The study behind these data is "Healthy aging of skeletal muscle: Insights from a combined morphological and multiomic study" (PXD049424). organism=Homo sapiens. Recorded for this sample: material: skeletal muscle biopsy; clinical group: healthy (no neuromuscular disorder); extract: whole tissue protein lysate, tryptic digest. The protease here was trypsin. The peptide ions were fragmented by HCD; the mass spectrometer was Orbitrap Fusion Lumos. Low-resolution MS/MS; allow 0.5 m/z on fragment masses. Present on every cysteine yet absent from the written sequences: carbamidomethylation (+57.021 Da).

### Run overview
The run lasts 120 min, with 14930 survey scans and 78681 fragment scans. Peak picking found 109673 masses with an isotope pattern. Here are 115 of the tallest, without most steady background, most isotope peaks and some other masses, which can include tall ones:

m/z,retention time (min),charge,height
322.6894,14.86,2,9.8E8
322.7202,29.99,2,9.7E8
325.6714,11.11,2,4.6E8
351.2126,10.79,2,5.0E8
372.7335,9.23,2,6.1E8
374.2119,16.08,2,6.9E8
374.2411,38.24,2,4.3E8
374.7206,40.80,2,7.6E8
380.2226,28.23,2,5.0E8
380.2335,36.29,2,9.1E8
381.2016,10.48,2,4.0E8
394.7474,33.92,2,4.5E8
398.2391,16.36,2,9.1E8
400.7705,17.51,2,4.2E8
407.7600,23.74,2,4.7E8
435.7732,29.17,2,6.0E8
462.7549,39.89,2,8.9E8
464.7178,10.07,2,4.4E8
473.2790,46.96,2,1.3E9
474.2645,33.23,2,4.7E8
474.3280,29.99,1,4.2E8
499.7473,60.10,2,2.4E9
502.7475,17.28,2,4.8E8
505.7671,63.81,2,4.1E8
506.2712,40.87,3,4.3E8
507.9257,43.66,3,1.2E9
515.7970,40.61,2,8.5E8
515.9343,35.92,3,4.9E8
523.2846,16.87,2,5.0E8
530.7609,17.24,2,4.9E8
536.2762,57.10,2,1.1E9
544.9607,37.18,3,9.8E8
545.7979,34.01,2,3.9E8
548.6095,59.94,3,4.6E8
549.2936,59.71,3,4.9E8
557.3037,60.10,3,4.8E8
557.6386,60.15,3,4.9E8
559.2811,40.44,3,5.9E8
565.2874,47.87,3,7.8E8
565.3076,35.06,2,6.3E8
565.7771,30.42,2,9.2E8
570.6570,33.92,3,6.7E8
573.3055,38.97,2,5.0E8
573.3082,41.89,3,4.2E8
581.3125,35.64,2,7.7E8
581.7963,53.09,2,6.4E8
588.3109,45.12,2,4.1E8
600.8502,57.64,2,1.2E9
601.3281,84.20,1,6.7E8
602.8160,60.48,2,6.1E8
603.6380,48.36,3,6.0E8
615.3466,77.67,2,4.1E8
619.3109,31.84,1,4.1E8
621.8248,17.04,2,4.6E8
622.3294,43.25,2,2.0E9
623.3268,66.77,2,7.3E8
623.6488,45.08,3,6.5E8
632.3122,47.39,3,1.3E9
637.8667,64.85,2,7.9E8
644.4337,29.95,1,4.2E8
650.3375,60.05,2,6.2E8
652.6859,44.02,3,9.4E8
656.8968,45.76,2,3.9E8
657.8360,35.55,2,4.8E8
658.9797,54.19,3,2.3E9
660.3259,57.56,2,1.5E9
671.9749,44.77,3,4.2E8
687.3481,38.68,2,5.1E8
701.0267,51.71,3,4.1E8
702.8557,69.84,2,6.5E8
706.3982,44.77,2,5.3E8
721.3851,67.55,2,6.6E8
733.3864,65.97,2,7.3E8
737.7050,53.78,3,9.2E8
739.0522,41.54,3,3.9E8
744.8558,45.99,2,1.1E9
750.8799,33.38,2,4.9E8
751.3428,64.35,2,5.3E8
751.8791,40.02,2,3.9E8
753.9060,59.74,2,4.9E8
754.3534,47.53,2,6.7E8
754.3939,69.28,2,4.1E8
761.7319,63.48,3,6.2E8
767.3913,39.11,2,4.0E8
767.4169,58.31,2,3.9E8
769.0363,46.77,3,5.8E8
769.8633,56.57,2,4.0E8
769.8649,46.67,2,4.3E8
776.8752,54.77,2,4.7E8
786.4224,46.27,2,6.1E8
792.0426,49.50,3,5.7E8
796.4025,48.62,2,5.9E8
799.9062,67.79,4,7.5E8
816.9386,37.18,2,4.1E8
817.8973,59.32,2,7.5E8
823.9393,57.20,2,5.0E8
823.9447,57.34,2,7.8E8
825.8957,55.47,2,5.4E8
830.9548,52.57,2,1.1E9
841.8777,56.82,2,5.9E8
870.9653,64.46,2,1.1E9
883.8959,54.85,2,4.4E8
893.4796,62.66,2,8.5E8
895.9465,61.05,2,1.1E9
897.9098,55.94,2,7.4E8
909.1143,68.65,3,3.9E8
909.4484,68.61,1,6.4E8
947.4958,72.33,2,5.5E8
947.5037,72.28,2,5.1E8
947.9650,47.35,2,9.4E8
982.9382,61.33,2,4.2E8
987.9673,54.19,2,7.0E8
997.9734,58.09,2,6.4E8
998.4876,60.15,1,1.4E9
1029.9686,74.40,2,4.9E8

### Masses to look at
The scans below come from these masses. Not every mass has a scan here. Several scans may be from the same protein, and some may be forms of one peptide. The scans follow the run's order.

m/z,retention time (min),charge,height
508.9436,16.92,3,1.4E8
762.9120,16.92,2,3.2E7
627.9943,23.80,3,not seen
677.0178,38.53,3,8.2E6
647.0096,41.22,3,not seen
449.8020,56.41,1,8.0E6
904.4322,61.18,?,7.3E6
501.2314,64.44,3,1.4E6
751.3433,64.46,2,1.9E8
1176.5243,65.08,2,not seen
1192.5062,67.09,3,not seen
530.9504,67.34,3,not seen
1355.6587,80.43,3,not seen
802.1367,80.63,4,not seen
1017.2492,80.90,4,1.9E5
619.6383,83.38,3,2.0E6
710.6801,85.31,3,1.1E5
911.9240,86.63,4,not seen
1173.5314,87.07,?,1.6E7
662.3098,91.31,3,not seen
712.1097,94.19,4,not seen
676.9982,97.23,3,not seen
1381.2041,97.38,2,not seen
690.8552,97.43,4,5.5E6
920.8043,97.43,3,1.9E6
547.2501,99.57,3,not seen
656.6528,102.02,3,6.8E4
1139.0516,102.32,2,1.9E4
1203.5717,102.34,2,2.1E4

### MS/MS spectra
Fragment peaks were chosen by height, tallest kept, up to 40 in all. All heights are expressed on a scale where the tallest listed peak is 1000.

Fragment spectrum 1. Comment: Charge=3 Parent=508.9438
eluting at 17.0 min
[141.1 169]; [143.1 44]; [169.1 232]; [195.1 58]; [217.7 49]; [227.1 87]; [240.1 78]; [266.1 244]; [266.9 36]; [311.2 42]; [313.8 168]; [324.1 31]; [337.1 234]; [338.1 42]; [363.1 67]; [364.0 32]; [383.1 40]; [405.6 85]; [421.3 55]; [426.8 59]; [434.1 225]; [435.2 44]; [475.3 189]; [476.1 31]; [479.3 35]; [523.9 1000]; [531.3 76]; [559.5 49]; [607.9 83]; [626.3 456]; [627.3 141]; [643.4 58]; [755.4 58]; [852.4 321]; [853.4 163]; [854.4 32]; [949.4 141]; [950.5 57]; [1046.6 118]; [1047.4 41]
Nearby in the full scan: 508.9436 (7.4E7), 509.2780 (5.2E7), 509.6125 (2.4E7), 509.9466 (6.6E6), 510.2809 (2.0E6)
Match: AAPAPAPPPEPERPK (very strong, 99%)
Matched peaks: 143.1 b2, 227.1 y2-17, 240.1 b3, 311.2 b4, 313.8 y5^2+, 337.1 b8^2+, 383.1 y3-17, 405.6 y11^3+, 426.8 y7^2+, 475.3 y8^2+, 479.3 b6, 523.9 y9^2+, 559.5 y10^2+, 607.9 y11^2+, 626.3 y5, 627.3 y5 iso1, 643.4 y12^2+, 755.4 y6, 852.4 y7, 853.4 y7 iso1, 949.4 y8, 950.5 y8 iso1, 1046.6 y9, 1047.4 y9 iso1

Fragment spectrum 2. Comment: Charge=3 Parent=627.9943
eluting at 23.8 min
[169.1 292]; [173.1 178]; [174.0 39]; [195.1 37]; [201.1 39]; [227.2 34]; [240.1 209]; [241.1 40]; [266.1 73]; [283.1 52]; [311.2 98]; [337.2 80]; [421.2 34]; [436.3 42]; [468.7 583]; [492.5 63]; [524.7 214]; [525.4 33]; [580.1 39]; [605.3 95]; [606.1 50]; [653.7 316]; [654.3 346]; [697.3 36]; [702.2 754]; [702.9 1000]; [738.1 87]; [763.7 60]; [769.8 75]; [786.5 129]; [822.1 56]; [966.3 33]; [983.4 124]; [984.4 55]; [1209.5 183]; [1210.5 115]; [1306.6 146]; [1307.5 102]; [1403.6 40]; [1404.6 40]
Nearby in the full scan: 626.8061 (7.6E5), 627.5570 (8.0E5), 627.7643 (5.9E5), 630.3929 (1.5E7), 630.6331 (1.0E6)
Relative to scan 1, the neutral mass is about 357.15 Da heavier. The peaks in common include scan 1's b3, b4 and b8^2+. Moved by the same mass, divided by the ion's charge: that scan's y5 to 983.4 (y8 here), y7 to 1209.5 (y10 here), y7^2+ to 605.3 (y10^2+ here), y8 to 1306.6 (y11 here), y8^2+ to 654.3 (y11^2+ here).
Match: AAPAPAPPPEPERPKEVE (strong, 90%)
Matched peaks: 240.1 b3, 283.1 a4, 311.2 b4, 337.2 b8^2+, 436.3 y11^3+, 468.7 y12^3+, 524.7 y14^3+, 605.3 y10^2+, 654.3 y11^2+, 702.2 y12^2+, 738.1 y13^2+, 786.5 y14^2+, 822.1 y15^2+, 966.3 y8-17, 983.4 y8, 984.4 y8 iso1, 1209.5 y10, 1210.5 y10 iso1, 1306.6 y11, 1307.5 y11 iso1, 1403.6 y12, 1404.6 y12 iso1

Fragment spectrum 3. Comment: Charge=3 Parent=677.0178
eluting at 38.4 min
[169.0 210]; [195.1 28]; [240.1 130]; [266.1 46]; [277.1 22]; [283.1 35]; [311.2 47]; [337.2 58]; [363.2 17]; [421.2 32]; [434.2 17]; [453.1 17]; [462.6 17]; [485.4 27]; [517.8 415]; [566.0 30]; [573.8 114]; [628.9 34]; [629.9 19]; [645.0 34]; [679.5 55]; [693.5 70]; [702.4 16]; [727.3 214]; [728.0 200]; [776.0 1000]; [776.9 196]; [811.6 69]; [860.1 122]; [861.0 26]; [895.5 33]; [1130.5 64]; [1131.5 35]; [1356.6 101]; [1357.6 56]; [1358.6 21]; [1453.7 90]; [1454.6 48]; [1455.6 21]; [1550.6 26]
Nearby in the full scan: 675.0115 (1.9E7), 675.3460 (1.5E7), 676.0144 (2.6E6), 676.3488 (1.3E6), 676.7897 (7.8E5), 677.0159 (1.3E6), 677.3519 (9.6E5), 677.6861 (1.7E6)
Against scan 2, this peptide measures about 147.07 Da heavier. The peaks in common include that scan's b3, b4 and b8^2+. Shifted by that mass, divided by the ion's charge: that scan's y8 to 1130.5 (y9 here), y10 to 1356.6 (y11 here), y11 to 1453.7 (y12 here), y11^3+ to 485.4 (y12^3+ here), y12 to 1550.6 (y13 here).
Match: AAPAPAPPPEPERPKEVEF (very strong, 98%)
Matched peaks: 240.1 b3, 277.1 y2-18, 283.1 a4, 311.2 b4, 337.2 b8^2+, 485.4 y12^3+, 517.8 y13^3+, 566.0 y9^2+, 573.8 y15^3+, 727.3 y12^2+, 776.0 y13^2+, 811.6 y14^2+, 860.1 y15^2+, 895.5 y16^2+, 1130.5 y9, 1131.5 y9 iso1, 1356.6 y11, 1357.6 y11 iso1, 1453.7 y12, 1454.6 y12 iso1, 1550.6 y13

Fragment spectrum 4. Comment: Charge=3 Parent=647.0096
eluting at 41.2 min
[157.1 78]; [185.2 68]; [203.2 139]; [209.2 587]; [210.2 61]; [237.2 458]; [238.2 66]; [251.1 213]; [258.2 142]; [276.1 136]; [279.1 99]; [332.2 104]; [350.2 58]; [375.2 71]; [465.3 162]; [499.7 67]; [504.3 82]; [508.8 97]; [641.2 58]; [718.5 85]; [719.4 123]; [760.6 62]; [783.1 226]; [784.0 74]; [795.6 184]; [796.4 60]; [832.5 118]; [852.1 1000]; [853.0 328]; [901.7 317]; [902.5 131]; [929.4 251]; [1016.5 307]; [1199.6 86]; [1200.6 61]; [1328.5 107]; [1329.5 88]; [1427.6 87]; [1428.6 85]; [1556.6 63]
Match: HVLATLGERLTEDEVEK (strong, 90%)
Matched peaks: 209.2 a2, 237.2 b2, 258.2 y2-18, 276.1 y2, 332.2 b3-18, 350.2 b3, 375.2 y3, 504.3 y4, 641.2 parent-18^3+, 718.5 b13^2+, 783.1 b14^2+, 795.6 y14^2+, 832.5 b15^2+, 852.1 y15^2+, 901.7 y16^2+

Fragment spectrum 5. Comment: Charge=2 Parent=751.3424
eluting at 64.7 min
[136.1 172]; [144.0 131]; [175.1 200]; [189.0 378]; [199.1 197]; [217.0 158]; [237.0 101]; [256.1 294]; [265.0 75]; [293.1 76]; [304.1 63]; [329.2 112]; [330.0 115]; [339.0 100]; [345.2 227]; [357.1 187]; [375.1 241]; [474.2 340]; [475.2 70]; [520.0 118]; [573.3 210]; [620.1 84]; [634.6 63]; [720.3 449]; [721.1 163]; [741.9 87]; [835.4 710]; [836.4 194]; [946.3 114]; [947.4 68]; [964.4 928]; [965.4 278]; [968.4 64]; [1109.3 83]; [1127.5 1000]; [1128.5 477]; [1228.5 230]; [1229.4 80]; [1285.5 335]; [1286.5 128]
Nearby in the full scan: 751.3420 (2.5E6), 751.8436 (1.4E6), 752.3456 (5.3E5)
Match: DTGTYEDFVEGLR (very strong, 99%)
Matched peaks: 136.1 imm Y, 175.1 y1, 189.0 a2, 199.1 b2-18, 217.0 b2, 256.1 b3-18, 345.2 y3, 357.1 b4-18, 375.1 b4, 474.2 y4, 475.2 y4 iso1, 520.0 b5-18, 573.3 y5, 720.3 y6, 721.1 y6 iso1, 835.4 y7, 836.4 y7 iso1, 964.4 y8, 965.4 y8 iso1, 1127.5 y9, 1128.5 y9 iso1, 1228.5 y10, 1229.4 y10 iso1, 1285.5 y11, 1286.5 y11 iso1

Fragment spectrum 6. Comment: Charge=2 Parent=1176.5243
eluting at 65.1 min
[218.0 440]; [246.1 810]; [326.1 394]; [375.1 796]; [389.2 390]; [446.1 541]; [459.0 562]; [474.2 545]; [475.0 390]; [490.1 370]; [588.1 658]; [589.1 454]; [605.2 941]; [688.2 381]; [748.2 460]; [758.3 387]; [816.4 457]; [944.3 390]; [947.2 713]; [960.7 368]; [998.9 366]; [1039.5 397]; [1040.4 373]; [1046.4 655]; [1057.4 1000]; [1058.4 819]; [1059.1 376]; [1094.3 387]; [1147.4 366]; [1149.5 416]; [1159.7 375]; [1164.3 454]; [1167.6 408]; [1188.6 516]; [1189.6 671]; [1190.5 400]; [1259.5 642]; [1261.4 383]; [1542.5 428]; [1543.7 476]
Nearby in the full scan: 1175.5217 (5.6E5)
Match: LTEDEVEKLMAGQEDSNGCIN (strong, 90%)
Matched peaks: 246.1 y2, 326.1 b3-18, 459.0 b4, 588.1 b5, 816.4 b7, 944.3 b8, 1039.5 b9-18, 1057.4 b9, 1058.4 b9 iso1, 1164.3 y11, 1167.6 parent-18^2+, 1188.6 b10, 1259.5 b11

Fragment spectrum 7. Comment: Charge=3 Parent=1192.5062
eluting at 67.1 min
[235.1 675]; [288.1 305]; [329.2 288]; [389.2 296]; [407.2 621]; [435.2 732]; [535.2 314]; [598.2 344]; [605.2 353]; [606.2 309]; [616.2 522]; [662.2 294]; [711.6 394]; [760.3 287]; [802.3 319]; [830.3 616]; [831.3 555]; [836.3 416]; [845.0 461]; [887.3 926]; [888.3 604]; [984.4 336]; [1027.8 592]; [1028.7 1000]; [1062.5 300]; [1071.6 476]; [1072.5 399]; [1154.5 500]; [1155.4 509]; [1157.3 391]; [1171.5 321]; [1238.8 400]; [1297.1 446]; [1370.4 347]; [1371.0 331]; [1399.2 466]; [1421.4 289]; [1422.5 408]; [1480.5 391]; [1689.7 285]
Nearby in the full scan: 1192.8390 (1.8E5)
Match: unassigned

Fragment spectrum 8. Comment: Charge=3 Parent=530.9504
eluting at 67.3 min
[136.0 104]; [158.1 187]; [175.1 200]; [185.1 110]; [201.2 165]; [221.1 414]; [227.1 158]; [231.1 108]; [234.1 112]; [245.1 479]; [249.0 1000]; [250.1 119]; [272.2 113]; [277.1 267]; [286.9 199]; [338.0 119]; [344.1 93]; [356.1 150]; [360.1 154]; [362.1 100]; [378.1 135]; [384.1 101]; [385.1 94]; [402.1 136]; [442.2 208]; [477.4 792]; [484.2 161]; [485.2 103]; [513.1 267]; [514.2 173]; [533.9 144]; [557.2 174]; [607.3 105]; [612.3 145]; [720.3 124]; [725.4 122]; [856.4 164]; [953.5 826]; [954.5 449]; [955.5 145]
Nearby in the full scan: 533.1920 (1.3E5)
Match: FETFLPMLQHISK (very strong, 99%)
Matched peaks: 234.1 y2, 249.0 a2, 277.1 b2, 360.1 b3-18, 378.1 b3, 477.4 y8^2+, 484.2 y4, 533.9 y9^2+, 607.3 y10^2+, 612.3 y5, 725.4 y6, 856.4 y7, 953.5 y8, 954.5 y8 iso1

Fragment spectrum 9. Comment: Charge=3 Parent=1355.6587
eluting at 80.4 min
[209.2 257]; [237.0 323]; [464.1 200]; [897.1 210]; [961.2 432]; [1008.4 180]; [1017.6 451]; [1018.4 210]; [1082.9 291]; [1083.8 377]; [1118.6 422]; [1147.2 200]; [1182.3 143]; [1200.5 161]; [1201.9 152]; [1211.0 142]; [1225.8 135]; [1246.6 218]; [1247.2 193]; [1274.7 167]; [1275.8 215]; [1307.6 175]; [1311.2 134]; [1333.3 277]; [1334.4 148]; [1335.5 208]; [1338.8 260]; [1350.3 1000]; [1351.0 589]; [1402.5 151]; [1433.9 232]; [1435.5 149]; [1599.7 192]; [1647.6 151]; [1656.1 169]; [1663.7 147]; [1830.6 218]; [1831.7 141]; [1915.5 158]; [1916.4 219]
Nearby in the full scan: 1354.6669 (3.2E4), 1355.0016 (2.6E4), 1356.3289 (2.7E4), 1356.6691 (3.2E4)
Match: HVLATLGERLTEDEVEKLM[+15.9949]AGQ[-17.0265]EDSNGCINYEAFVK (very weak, 15%); else HVLATLGERLTEDEVEKLM[+15.9949]AGQEDSN[-17.0265]GCINYEAFVK (very weak, 15%)
Localization is not certain.
Matched peaks for the first candidate: 209.2 a2, 237.0 b2, 464.1 y4, 897.1 b16^2+, 961.2 b17^2+, 1017.6 b18^2+, 1200.5 y10, 1201.9 y21^2+ or b22-18^2+, 1211.0 b22^2+, 1663.7 b15

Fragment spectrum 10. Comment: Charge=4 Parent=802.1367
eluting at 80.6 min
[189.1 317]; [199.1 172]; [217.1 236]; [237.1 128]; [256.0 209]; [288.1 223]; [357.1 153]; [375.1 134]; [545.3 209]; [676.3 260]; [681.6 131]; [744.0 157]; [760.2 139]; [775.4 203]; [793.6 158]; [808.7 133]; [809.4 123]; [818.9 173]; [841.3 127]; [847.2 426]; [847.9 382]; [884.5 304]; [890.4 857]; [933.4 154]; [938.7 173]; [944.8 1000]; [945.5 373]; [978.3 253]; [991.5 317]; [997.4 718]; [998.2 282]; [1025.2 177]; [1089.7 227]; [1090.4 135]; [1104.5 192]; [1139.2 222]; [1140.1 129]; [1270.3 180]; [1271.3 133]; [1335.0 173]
Match: DTGTYEDFVEGLRVFDKEGNGTVMGAELR (very strong, 99%)
Matched peaks: 189.1 a2, 199.1 b2-18, 217.1 b2, 256.0 b3-18, 288.1 y2, 357.1 b4-18, 375.1 b4, 545.3 y5, 676.3 y6, 681.6 y13^2+, 775.4 y7, 808.7 y22^3+, 847.2 y23^3+, 890.4 y24^3+, 933.4 y9, 944.8 y25^3+, 997.4 y27^3+, 1025.2 y19^2+, 1089.7 y20^2+, 1104.5 y11, 1139.2 y21^2+, 1270.3 y23^2+, 1335.0 y24^2+

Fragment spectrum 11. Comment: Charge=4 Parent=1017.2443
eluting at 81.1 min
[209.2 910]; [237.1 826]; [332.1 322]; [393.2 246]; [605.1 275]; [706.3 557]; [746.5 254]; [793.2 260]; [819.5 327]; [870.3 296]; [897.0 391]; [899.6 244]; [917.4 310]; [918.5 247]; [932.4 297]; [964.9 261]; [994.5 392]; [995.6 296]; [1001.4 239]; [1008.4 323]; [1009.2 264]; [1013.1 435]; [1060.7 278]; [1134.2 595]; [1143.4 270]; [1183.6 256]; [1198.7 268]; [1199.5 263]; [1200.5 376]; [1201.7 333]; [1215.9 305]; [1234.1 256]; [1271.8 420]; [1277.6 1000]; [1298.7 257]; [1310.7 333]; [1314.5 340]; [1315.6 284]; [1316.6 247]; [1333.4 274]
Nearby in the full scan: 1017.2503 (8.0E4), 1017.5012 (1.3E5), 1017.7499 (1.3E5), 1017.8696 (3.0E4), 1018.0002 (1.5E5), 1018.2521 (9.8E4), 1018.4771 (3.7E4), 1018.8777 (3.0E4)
Match: HVLATLGERLTEDEVEKLMAGQEDSNGCINYEAFVK (strong, 90%)
Matched peaks: 209.2 a2, 237.1 b2, 332.1 b3-18, 393.2 y3, 870.3 y7, 897.0 b16^2+, 1143.4 y9, 1183.6 y10-17, 1200.5 y10, 1201.7 y10 iso1, 1215.9 y32^3+, 1277.6 y34^3+, 1310.7 y35^3+, 1314.5 y11, 1315.6 y11 iso1, 1333.4 b24^2+

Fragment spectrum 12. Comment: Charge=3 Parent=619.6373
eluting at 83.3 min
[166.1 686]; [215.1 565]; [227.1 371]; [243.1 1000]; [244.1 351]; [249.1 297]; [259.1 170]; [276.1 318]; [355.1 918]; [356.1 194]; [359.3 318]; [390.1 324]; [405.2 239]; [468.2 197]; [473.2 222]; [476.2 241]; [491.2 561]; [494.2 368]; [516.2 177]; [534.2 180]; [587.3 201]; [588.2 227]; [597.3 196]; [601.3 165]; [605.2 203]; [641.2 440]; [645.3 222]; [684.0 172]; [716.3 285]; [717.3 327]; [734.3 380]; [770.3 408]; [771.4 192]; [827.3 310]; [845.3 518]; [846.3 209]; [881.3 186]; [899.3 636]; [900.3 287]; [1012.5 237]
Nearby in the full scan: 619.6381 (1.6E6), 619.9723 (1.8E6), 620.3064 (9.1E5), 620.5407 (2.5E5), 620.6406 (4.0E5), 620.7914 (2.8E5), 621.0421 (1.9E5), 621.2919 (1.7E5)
Match: IEFTPEQIEEFKEAF (very strong, 99%)
Matched peaks: 166.1 y1, 215.1 a2, 243.1 b2, 390.1 b3, 473.2 b4-18, 476.2 y4-18, 491.2 b4, 494.2 y4, 588.2 b5, 641.2 y5, 684.0 y11^2+, 717.3 b6, 734.3 y12^2+, 770.3 y6, 771.4 y6 iso1, 845.3 b7, 881.3 y7-18, 899.3 y7, 900.3 y7 iso1, 1012.5 y8

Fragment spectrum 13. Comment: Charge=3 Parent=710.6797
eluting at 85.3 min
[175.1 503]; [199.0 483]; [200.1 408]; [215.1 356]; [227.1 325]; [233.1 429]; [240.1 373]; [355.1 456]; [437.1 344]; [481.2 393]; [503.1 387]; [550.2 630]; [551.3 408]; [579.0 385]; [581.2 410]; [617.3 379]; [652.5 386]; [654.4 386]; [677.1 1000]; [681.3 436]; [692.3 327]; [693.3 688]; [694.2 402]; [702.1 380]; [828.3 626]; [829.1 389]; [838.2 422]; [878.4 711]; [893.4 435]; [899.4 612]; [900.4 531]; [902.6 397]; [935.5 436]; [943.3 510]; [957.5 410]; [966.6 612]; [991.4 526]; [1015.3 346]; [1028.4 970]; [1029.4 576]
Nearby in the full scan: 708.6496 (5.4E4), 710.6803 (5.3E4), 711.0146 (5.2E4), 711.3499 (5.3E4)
Match: TPEQIEEFKEAFMLFDR (very strong, 99%)
Matched peaks: 175.1 y1, 199.0 b2, 437.1 y3, 550.2 y4, 579.0 y9^2+, 652.5 y10^2+, 681.3 y5, 828.3 y6, 829.1 y6 iso1, 838.2 y13^2+, 899.4 y7, 966.6 y15^2+, 1015.3 y16^2+, 1028.4 y8, 1029.4 y8 iso1

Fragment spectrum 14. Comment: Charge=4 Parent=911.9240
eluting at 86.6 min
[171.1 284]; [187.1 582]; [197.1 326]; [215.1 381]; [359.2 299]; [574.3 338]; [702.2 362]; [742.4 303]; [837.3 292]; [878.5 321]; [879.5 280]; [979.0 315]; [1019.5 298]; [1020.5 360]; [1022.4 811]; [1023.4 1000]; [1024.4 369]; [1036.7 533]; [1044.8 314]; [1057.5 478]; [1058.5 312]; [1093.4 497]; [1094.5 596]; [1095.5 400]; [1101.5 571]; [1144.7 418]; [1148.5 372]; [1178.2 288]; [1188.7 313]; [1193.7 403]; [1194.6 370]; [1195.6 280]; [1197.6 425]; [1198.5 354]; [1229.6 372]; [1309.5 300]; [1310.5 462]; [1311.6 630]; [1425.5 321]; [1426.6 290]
Match: LTEDEVEKLMAGQEDSNGCINYEAFVKHIMSS (strong, 90%)
Matched peaks: 187.1 a2, 197.1 b2-18, 215.1 b2, 574.3 y5, 702.2 y6, 878.5 y15^2+, 979.0 y17^2+, 1019.5 y9, 1036.7 y18^2+, 1057.5 b9, 1058.5 b9 iso1, 1148.5 y10, 1178.2 y31^3+, 1188.7 b10, 1193.7 y21^2+, 1311.6 y11, 1425.5 y12, 1426.6 y12 iso1

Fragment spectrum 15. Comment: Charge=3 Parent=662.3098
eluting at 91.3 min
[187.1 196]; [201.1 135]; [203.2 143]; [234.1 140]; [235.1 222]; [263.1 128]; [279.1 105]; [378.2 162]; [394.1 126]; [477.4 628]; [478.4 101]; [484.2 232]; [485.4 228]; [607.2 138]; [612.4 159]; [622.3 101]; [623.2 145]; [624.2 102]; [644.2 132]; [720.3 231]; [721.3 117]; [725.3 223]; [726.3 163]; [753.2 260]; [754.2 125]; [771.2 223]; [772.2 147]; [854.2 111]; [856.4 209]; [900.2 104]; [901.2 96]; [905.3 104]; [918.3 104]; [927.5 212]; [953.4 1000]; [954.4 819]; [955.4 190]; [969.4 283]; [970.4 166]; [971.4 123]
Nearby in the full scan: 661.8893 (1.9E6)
Match: MM[+15.9949]DFETFLPMLQ[+0.9840]HISK (very weak, 25%); else MM[+15.9949]DFETFLPMLQHISK picked at isotope +1 (very weak, 25%); else M[+15.9949]MDFETFLPMLQ[+0.9840]HISK (very weak, 5%)
Matched peaks for the first candidate: 234.1 y2, 279.1 b2, 394.1 b3, 477.4 y8^2+, 484.2 y4, 753.2 b6-18, 754.2 b6-18 iso1, 771.2 b6, 900.2 b7-18, 918.3 b7, 927.5 y15^2+

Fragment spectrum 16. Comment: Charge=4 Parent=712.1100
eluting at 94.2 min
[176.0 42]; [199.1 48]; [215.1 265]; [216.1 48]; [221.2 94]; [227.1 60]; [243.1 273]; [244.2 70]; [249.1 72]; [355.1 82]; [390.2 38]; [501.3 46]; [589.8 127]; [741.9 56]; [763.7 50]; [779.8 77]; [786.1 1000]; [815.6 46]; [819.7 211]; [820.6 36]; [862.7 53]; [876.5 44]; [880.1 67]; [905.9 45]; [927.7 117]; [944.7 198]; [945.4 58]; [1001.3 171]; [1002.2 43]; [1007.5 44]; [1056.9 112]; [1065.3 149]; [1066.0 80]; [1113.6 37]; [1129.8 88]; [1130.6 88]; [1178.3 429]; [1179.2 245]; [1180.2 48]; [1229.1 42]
Compared with scan 12, the neutral mass is about 988.52 Da heavier. The peaks in common include scan 12's b2 and b3. Moved by the same mass, divided by the ion's charge: that scan's y11^2+ to 1178.3 (y19^2+ here).
Match: IEFTPEQIEEFKEAFMLFDRTPK (very strong, 99%)
Matched peaks: 215.1 a2, 227.1 y2-17, 243.1 b2, 390.2 b3, 501.3 y4, 741.9 y12^2+, 763.7 y6, 786.1 y19^3+, 815.6 y13^2+, 819.7 y20^3+, 876.5 y7, 880.1 y14^2+, 944.7 y15^2+, 1001.3 y16^2+, 1007.5 y8, 1065.3 y17^2+, 1129.8 y18^2+, 1178.3 y19^2+, 1229.1 y20^2+

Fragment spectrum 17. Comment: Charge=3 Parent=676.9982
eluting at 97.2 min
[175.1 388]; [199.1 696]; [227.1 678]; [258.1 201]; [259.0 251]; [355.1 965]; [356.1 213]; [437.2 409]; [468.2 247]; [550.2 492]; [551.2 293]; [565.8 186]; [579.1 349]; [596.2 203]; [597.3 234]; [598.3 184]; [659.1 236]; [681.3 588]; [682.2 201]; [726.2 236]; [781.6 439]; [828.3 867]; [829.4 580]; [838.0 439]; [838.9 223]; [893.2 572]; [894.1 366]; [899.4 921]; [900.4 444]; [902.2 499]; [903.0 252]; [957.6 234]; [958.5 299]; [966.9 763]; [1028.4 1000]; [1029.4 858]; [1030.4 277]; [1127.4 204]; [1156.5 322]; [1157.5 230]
Against scan 13, the neutral mass is about 101.04 Da lighter. Recurring here: scan 13's y4, y5, y6, y7, y8, y9^2+, y13^2+ and y15^2+.
Match: PEQIEEFKEAFMLFDR (very strong, 99%)
Matched peaks: 175.1 y1, 199.1 a2, 227.1 b2, 355.1 b3, 356.1 b3 iso1, 437.2 y3, 468.2 b4, 550.2 y4, 565.8 b9^2+, 579.1 y9^2+, 597.3 b5, 681.3 y5, 682.2 y5 iso1, 726.2 b6, 781.6 y12^2+, 828.3 y6, 829.4 y6 iso1, 838.0 y13^2+, 899.4 y7, 900.4 y7 iso1, 902.2 y14^2+, 957.6 y15-18^2+, 966.9 y15^2+, 1028.4 y8, 1156.5 y9, 1157.5 y9 iso1

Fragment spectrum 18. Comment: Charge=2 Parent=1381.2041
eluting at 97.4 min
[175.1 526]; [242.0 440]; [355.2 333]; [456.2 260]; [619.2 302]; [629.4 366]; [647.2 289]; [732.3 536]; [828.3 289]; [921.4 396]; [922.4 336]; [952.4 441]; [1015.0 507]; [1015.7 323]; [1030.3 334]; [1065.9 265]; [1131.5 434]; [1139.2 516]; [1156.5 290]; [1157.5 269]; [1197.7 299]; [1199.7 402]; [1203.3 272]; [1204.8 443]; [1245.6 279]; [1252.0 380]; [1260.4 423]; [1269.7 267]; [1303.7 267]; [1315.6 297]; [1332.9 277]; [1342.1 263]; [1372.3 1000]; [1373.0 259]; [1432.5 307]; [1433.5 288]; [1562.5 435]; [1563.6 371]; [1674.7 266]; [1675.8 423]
Match: IKIEFTPEQIEEFKEAFMLFDR picked at isotope +1 (very strong, 99%)
Matched peaks: 175.1 y1, 242.0 b2, 355.2 b3, 456.2 a4, 732.3 b6, 828.3 y6, 1015.0 y16^2+, 1065.9 y17^2+, 1139.2 y18^2+, 1156.5 y9, 1157.5 y9 iso1, 1199.7 b10, 1203.3 y19^2+, 1260.4 y20^2+, 1303.7 y10, 1315.6 y21-18^2+ or y21-17^2+, 1432.5 y11, 1433.5 y11 iso1, 1674.7 y13

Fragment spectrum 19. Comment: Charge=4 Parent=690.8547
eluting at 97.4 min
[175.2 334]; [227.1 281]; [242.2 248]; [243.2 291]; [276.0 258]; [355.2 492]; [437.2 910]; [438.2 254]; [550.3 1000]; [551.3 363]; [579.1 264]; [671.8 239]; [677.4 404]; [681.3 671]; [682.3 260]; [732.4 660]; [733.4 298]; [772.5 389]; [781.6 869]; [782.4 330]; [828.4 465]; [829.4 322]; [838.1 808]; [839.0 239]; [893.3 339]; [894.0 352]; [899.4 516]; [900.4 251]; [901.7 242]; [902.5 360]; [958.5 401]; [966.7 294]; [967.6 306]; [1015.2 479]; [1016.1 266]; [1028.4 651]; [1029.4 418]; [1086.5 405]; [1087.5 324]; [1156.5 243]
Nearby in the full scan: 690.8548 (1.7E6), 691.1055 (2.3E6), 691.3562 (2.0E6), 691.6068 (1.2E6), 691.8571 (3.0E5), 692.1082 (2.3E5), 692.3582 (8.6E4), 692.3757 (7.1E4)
Relative to scan 13, this peptide measures about 630.37 Da heavier. The peaks in common include that scan's y4, y5, y6, y7, y8, y9^2+, y13^2+ and y16^2+.
Match: IKIEFTPEQIEEFKEAFMLFDR (very strong, 99%)
Matched peaks: 175.2 y1, 242.2 b2, 276.0 y4^2+, 355.2 b3, 437.2 y3, 438.2 y3 iso1, 550.3 y4, 551.3 y4 iso1, 579.1 y9^2+, 681.3 y5, 682.3 y5 iso1, 732.4 b6, 733.4 b6 iso1, 781.6 y12^2+, 828.4 y6, 838.1 y13^2+, 899.4 y7, 900.4 y7 iso1, 901.7 y14^2+, 958.5 b8, 966.7 y15^2+ or b16^2+, 1015.2 y16^2+, 1028.4 y8, 1029.4 y8 iso1, 1086.5 b9, 1087.5 b9 iso1, 1156.5 y9

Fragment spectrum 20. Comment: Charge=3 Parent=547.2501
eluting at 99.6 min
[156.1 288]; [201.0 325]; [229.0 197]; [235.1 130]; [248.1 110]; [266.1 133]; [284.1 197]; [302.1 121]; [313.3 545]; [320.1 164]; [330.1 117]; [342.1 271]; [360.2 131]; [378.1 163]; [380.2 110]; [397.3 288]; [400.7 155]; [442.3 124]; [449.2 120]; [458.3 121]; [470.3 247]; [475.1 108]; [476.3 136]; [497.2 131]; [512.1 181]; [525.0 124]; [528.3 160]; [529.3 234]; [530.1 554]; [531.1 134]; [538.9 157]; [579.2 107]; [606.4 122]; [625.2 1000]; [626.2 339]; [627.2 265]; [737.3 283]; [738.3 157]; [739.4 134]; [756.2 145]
Match: MMDFETFLPMLQH (very strong, 99%)
Matched peaks: 156.1 y1, 235.1 a2, 266.1 y2-18, 284.1 y2, 313.3 y5^2+, 378.1 b3 or b6^2+, 380.2 y3-17, 397.3 y3, 525.0 b4, 528.3 y4, 625.2 y5, 626.2 y5 iso1

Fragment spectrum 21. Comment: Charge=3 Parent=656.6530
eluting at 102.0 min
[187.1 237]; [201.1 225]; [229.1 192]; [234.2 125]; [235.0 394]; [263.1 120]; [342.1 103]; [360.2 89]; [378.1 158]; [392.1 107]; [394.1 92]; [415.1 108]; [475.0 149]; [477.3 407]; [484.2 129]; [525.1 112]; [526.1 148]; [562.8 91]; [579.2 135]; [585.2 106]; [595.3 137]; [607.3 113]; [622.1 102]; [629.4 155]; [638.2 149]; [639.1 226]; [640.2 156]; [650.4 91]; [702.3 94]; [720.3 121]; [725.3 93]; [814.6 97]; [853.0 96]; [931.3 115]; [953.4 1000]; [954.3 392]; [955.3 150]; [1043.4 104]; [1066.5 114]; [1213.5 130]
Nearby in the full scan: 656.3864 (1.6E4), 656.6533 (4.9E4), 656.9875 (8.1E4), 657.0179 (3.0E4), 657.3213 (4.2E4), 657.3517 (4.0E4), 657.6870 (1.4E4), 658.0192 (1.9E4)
Against scan 20, the neutral mass is about 328.21 Da heavier. The peaks in common include that scan's b4. Shifted by that mass, divided by the ion's charge: scan 20's y1 to 484.2 (y4 here), y3 to 725.3 (y6 here), y5 to 953.4 (y8 here), y5^2+ to 477.3 (y8^2+ here).
Match: MMDFETFLPMLQHISK (very strong, 99%)
Matched peaks: 234.2 y2, 235.0 a2, 263.1 b2, 360.2 b3-18, 378.1 b3, 477.3 y8^2+, 484.2 y4, 525.1 b4, 595.3 y5-17, 607.3 y10^2+, 622.1 b10^2+, 725.3 y6, 953.4 y8, 954.3 y8 iso1, 1066.5 y9, 1213.5 y10

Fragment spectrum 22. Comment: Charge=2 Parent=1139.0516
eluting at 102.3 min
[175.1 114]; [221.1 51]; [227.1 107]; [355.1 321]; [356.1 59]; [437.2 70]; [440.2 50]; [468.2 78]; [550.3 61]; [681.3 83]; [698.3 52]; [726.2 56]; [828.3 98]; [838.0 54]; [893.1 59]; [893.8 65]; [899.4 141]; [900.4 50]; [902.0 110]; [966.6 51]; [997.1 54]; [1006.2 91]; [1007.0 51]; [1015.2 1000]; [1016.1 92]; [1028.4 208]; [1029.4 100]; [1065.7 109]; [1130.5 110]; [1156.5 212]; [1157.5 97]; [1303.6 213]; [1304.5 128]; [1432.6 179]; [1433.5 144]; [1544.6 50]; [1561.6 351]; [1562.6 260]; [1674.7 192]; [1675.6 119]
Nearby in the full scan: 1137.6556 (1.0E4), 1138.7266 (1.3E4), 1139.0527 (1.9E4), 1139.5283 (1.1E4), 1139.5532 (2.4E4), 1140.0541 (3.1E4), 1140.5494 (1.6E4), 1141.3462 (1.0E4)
Compared with scan 13, this peptide measures about 147.07 Da heavier. The peaks in common include that scan's y3, y4, y5, y7, y8, y13^2+, y15^2+ and y16^2+.
Match: FTPEQIEEFKEAFMLFDR (very strong, 99%)
Matched peaks: 175.1 y1, 221.1 a2, 437.2 y3, 550.3 y4, 681.3 y5, 698.3 b6-18, 828.3 y6 or b7-17, 838.0 y13^2+, 893.1 y14-18^2+, 899.4 y7, 900.4 y7 iso1, 902.0 y14^2+, 966.6 y15^2+, 1006.2 y16-18^2+, 1015.2 y16^2+, 1028.4 y8, 1029.4 y8 iso1, 1065.7 y17^2+, 1156.5 y9, 1157.5 y9 iso1, 1303.6 y10, 1304.5 y10 iso1, 1432.6 y11, 1433.5 y11 iso1, 1544.6 y12-17, 1561.6 y12, 1562.6 y12 iso1, 1674.7 y13, 1675.6 y13 iso1

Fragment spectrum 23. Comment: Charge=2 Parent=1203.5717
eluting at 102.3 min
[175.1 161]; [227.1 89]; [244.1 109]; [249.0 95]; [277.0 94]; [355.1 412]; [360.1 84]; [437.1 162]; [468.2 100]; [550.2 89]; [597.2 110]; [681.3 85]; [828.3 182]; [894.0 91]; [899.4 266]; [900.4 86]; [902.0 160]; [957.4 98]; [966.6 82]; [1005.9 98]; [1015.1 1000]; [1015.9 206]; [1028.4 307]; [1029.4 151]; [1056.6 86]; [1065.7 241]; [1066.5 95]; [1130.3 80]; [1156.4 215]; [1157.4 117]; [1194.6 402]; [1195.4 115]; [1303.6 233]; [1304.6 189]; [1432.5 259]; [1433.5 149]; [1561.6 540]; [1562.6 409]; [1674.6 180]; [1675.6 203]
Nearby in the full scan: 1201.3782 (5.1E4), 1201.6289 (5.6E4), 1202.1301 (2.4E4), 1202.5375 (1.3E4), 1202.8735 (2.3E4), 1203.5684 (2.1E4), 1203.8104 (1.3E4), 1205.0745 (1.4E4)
Relative to scan 22, this peptide measures about 129.04 Da heavier. The peaks in common include that scan's y10, y11, y12, y13, y14^2+, y15^2+, y16^2+ and y17^2+.
Match: EFTPEQIEEFKEAFMLFDR (very strong, 99%)
Matched peaks: 175.1 y1, 249.0 a2, 277.0 b2, 360.1 b3-18, 437.1 y3, 550.2 y4, 681.3 y5, 828.3 y6 or b7-17, 899.4 y7, 900.4 y7 iso1, 902.0 y14^2+, 957.4 b8-17 or y15-18^2+, 966.6 y15^2+, 1005.9 y16-18^2+, 1015.1 y16^2+, 1028.4 y8, 1029.4 y8 iso1, 1056.6 y17-18^2+, 1065.7 y17^2+, 1156.4 y9, 1157.4 y9 iso1, 1194.6 parent-18^2+, 1303.6 y10, 1304.6 y10 iso1, 1432.5 y11, 1433.5 y11 iso1, 1561.6 y12, 1562.6 y12 iso1, 1674.6 y13, 1675.6 y13 iso1

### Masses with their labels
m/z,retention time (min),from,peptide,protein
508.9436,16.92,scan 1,AAPAPAPPPEPERPK,MYL3
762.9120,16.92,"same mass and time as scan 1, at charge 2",AAPAPAPPPEPERPK,MYL3
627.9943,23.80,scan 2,AAPAPAPPPEPERPKEVE,MYL3
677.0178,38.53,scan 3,AAPAPAPPPEPERPKEVEF,MYL3
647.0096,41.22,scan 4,HVLATLGERLTEDEVEK,MYL3
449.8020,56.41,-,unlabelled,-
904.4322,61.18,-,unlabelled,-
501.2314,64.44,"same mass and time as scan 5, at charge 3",DTGTYEDFVEGLR,MYL3
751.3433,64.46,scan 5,DTGTYEDFVEGLR,MYL3
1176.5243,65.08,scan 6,LTEDEVEKLMAGQEDSNGCIN,MYL3
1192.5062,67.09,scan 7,unlabelled,-
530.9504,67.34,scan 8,FETFLPMLQHISK,MYL3
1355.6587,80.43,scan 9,HVLATLGERLTEDEVEKLM[+15.9949]AGQ[-17.0265]EDSNGCINYEAFVK (only a guess),"MYL3, if the peptide is right"
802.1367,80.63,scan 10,DTGTYEDFVEGLRVFDKEGNGTVMGAELR,MYL3
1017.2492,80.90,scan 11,HVLATLGERLTEDEVEKLMAGQEDSNGCINYEAFVK,MYL3
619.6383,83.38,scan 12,IEFTPEQIEEFKEAF,MYL3
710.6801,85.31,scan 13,TPEQIEEFKEAFMLFDR,MYL3
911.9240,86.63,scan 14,LTEDEVEKLMAGQEDSNGCINYEAFVKHIMSS,MYL3
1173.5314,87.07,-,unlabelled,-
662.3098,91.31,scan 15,MM[+15.9949]DFETFLPMLQ[+0.9840]HISK (only a guess),"MYL3, if the peptide is right"
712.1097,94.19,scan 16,IEFTPEQIEEFKEAFMLFDRTPK,MYL3
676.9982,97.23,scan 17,PEQIEEFKEAFMLFDR,MYL3
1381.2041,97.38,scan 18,IKIEFTPEQIEEFKEAFMLFDR picked at isotope +1,MYL3
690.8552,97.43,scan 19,IKIEFTPEQIEEFKEAFMLFDR,MYL3
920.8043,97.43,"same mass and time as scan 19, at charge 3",IKIEFTPEQIEEFKEAFMLFDR,MYL3
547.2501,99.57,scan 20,MMDFETFLPMLQH,MYL3
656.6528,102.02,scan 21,MMDFETFLPMLQHISK,MYL3
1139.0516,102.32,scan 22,FTPEQIEEFKEAFMLFDR,MYL3
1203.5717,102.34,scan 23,EFTPEQIEEFKEAFMLFDR,MYL3

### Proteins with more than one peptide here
- Scans 1, 2, 3, 4, 5, 6, 8, 10, 11, 12, 13, 14, 16, 17, 18, 19, 20, 21, 22 and 23: 19 peptides of Myosin light chain 3 (MYL3, P08590). These scans cover residues 19-37, 42-66, 108-123 and 126-195 of its 195 residues. Scans 9 and 15 may belong here too.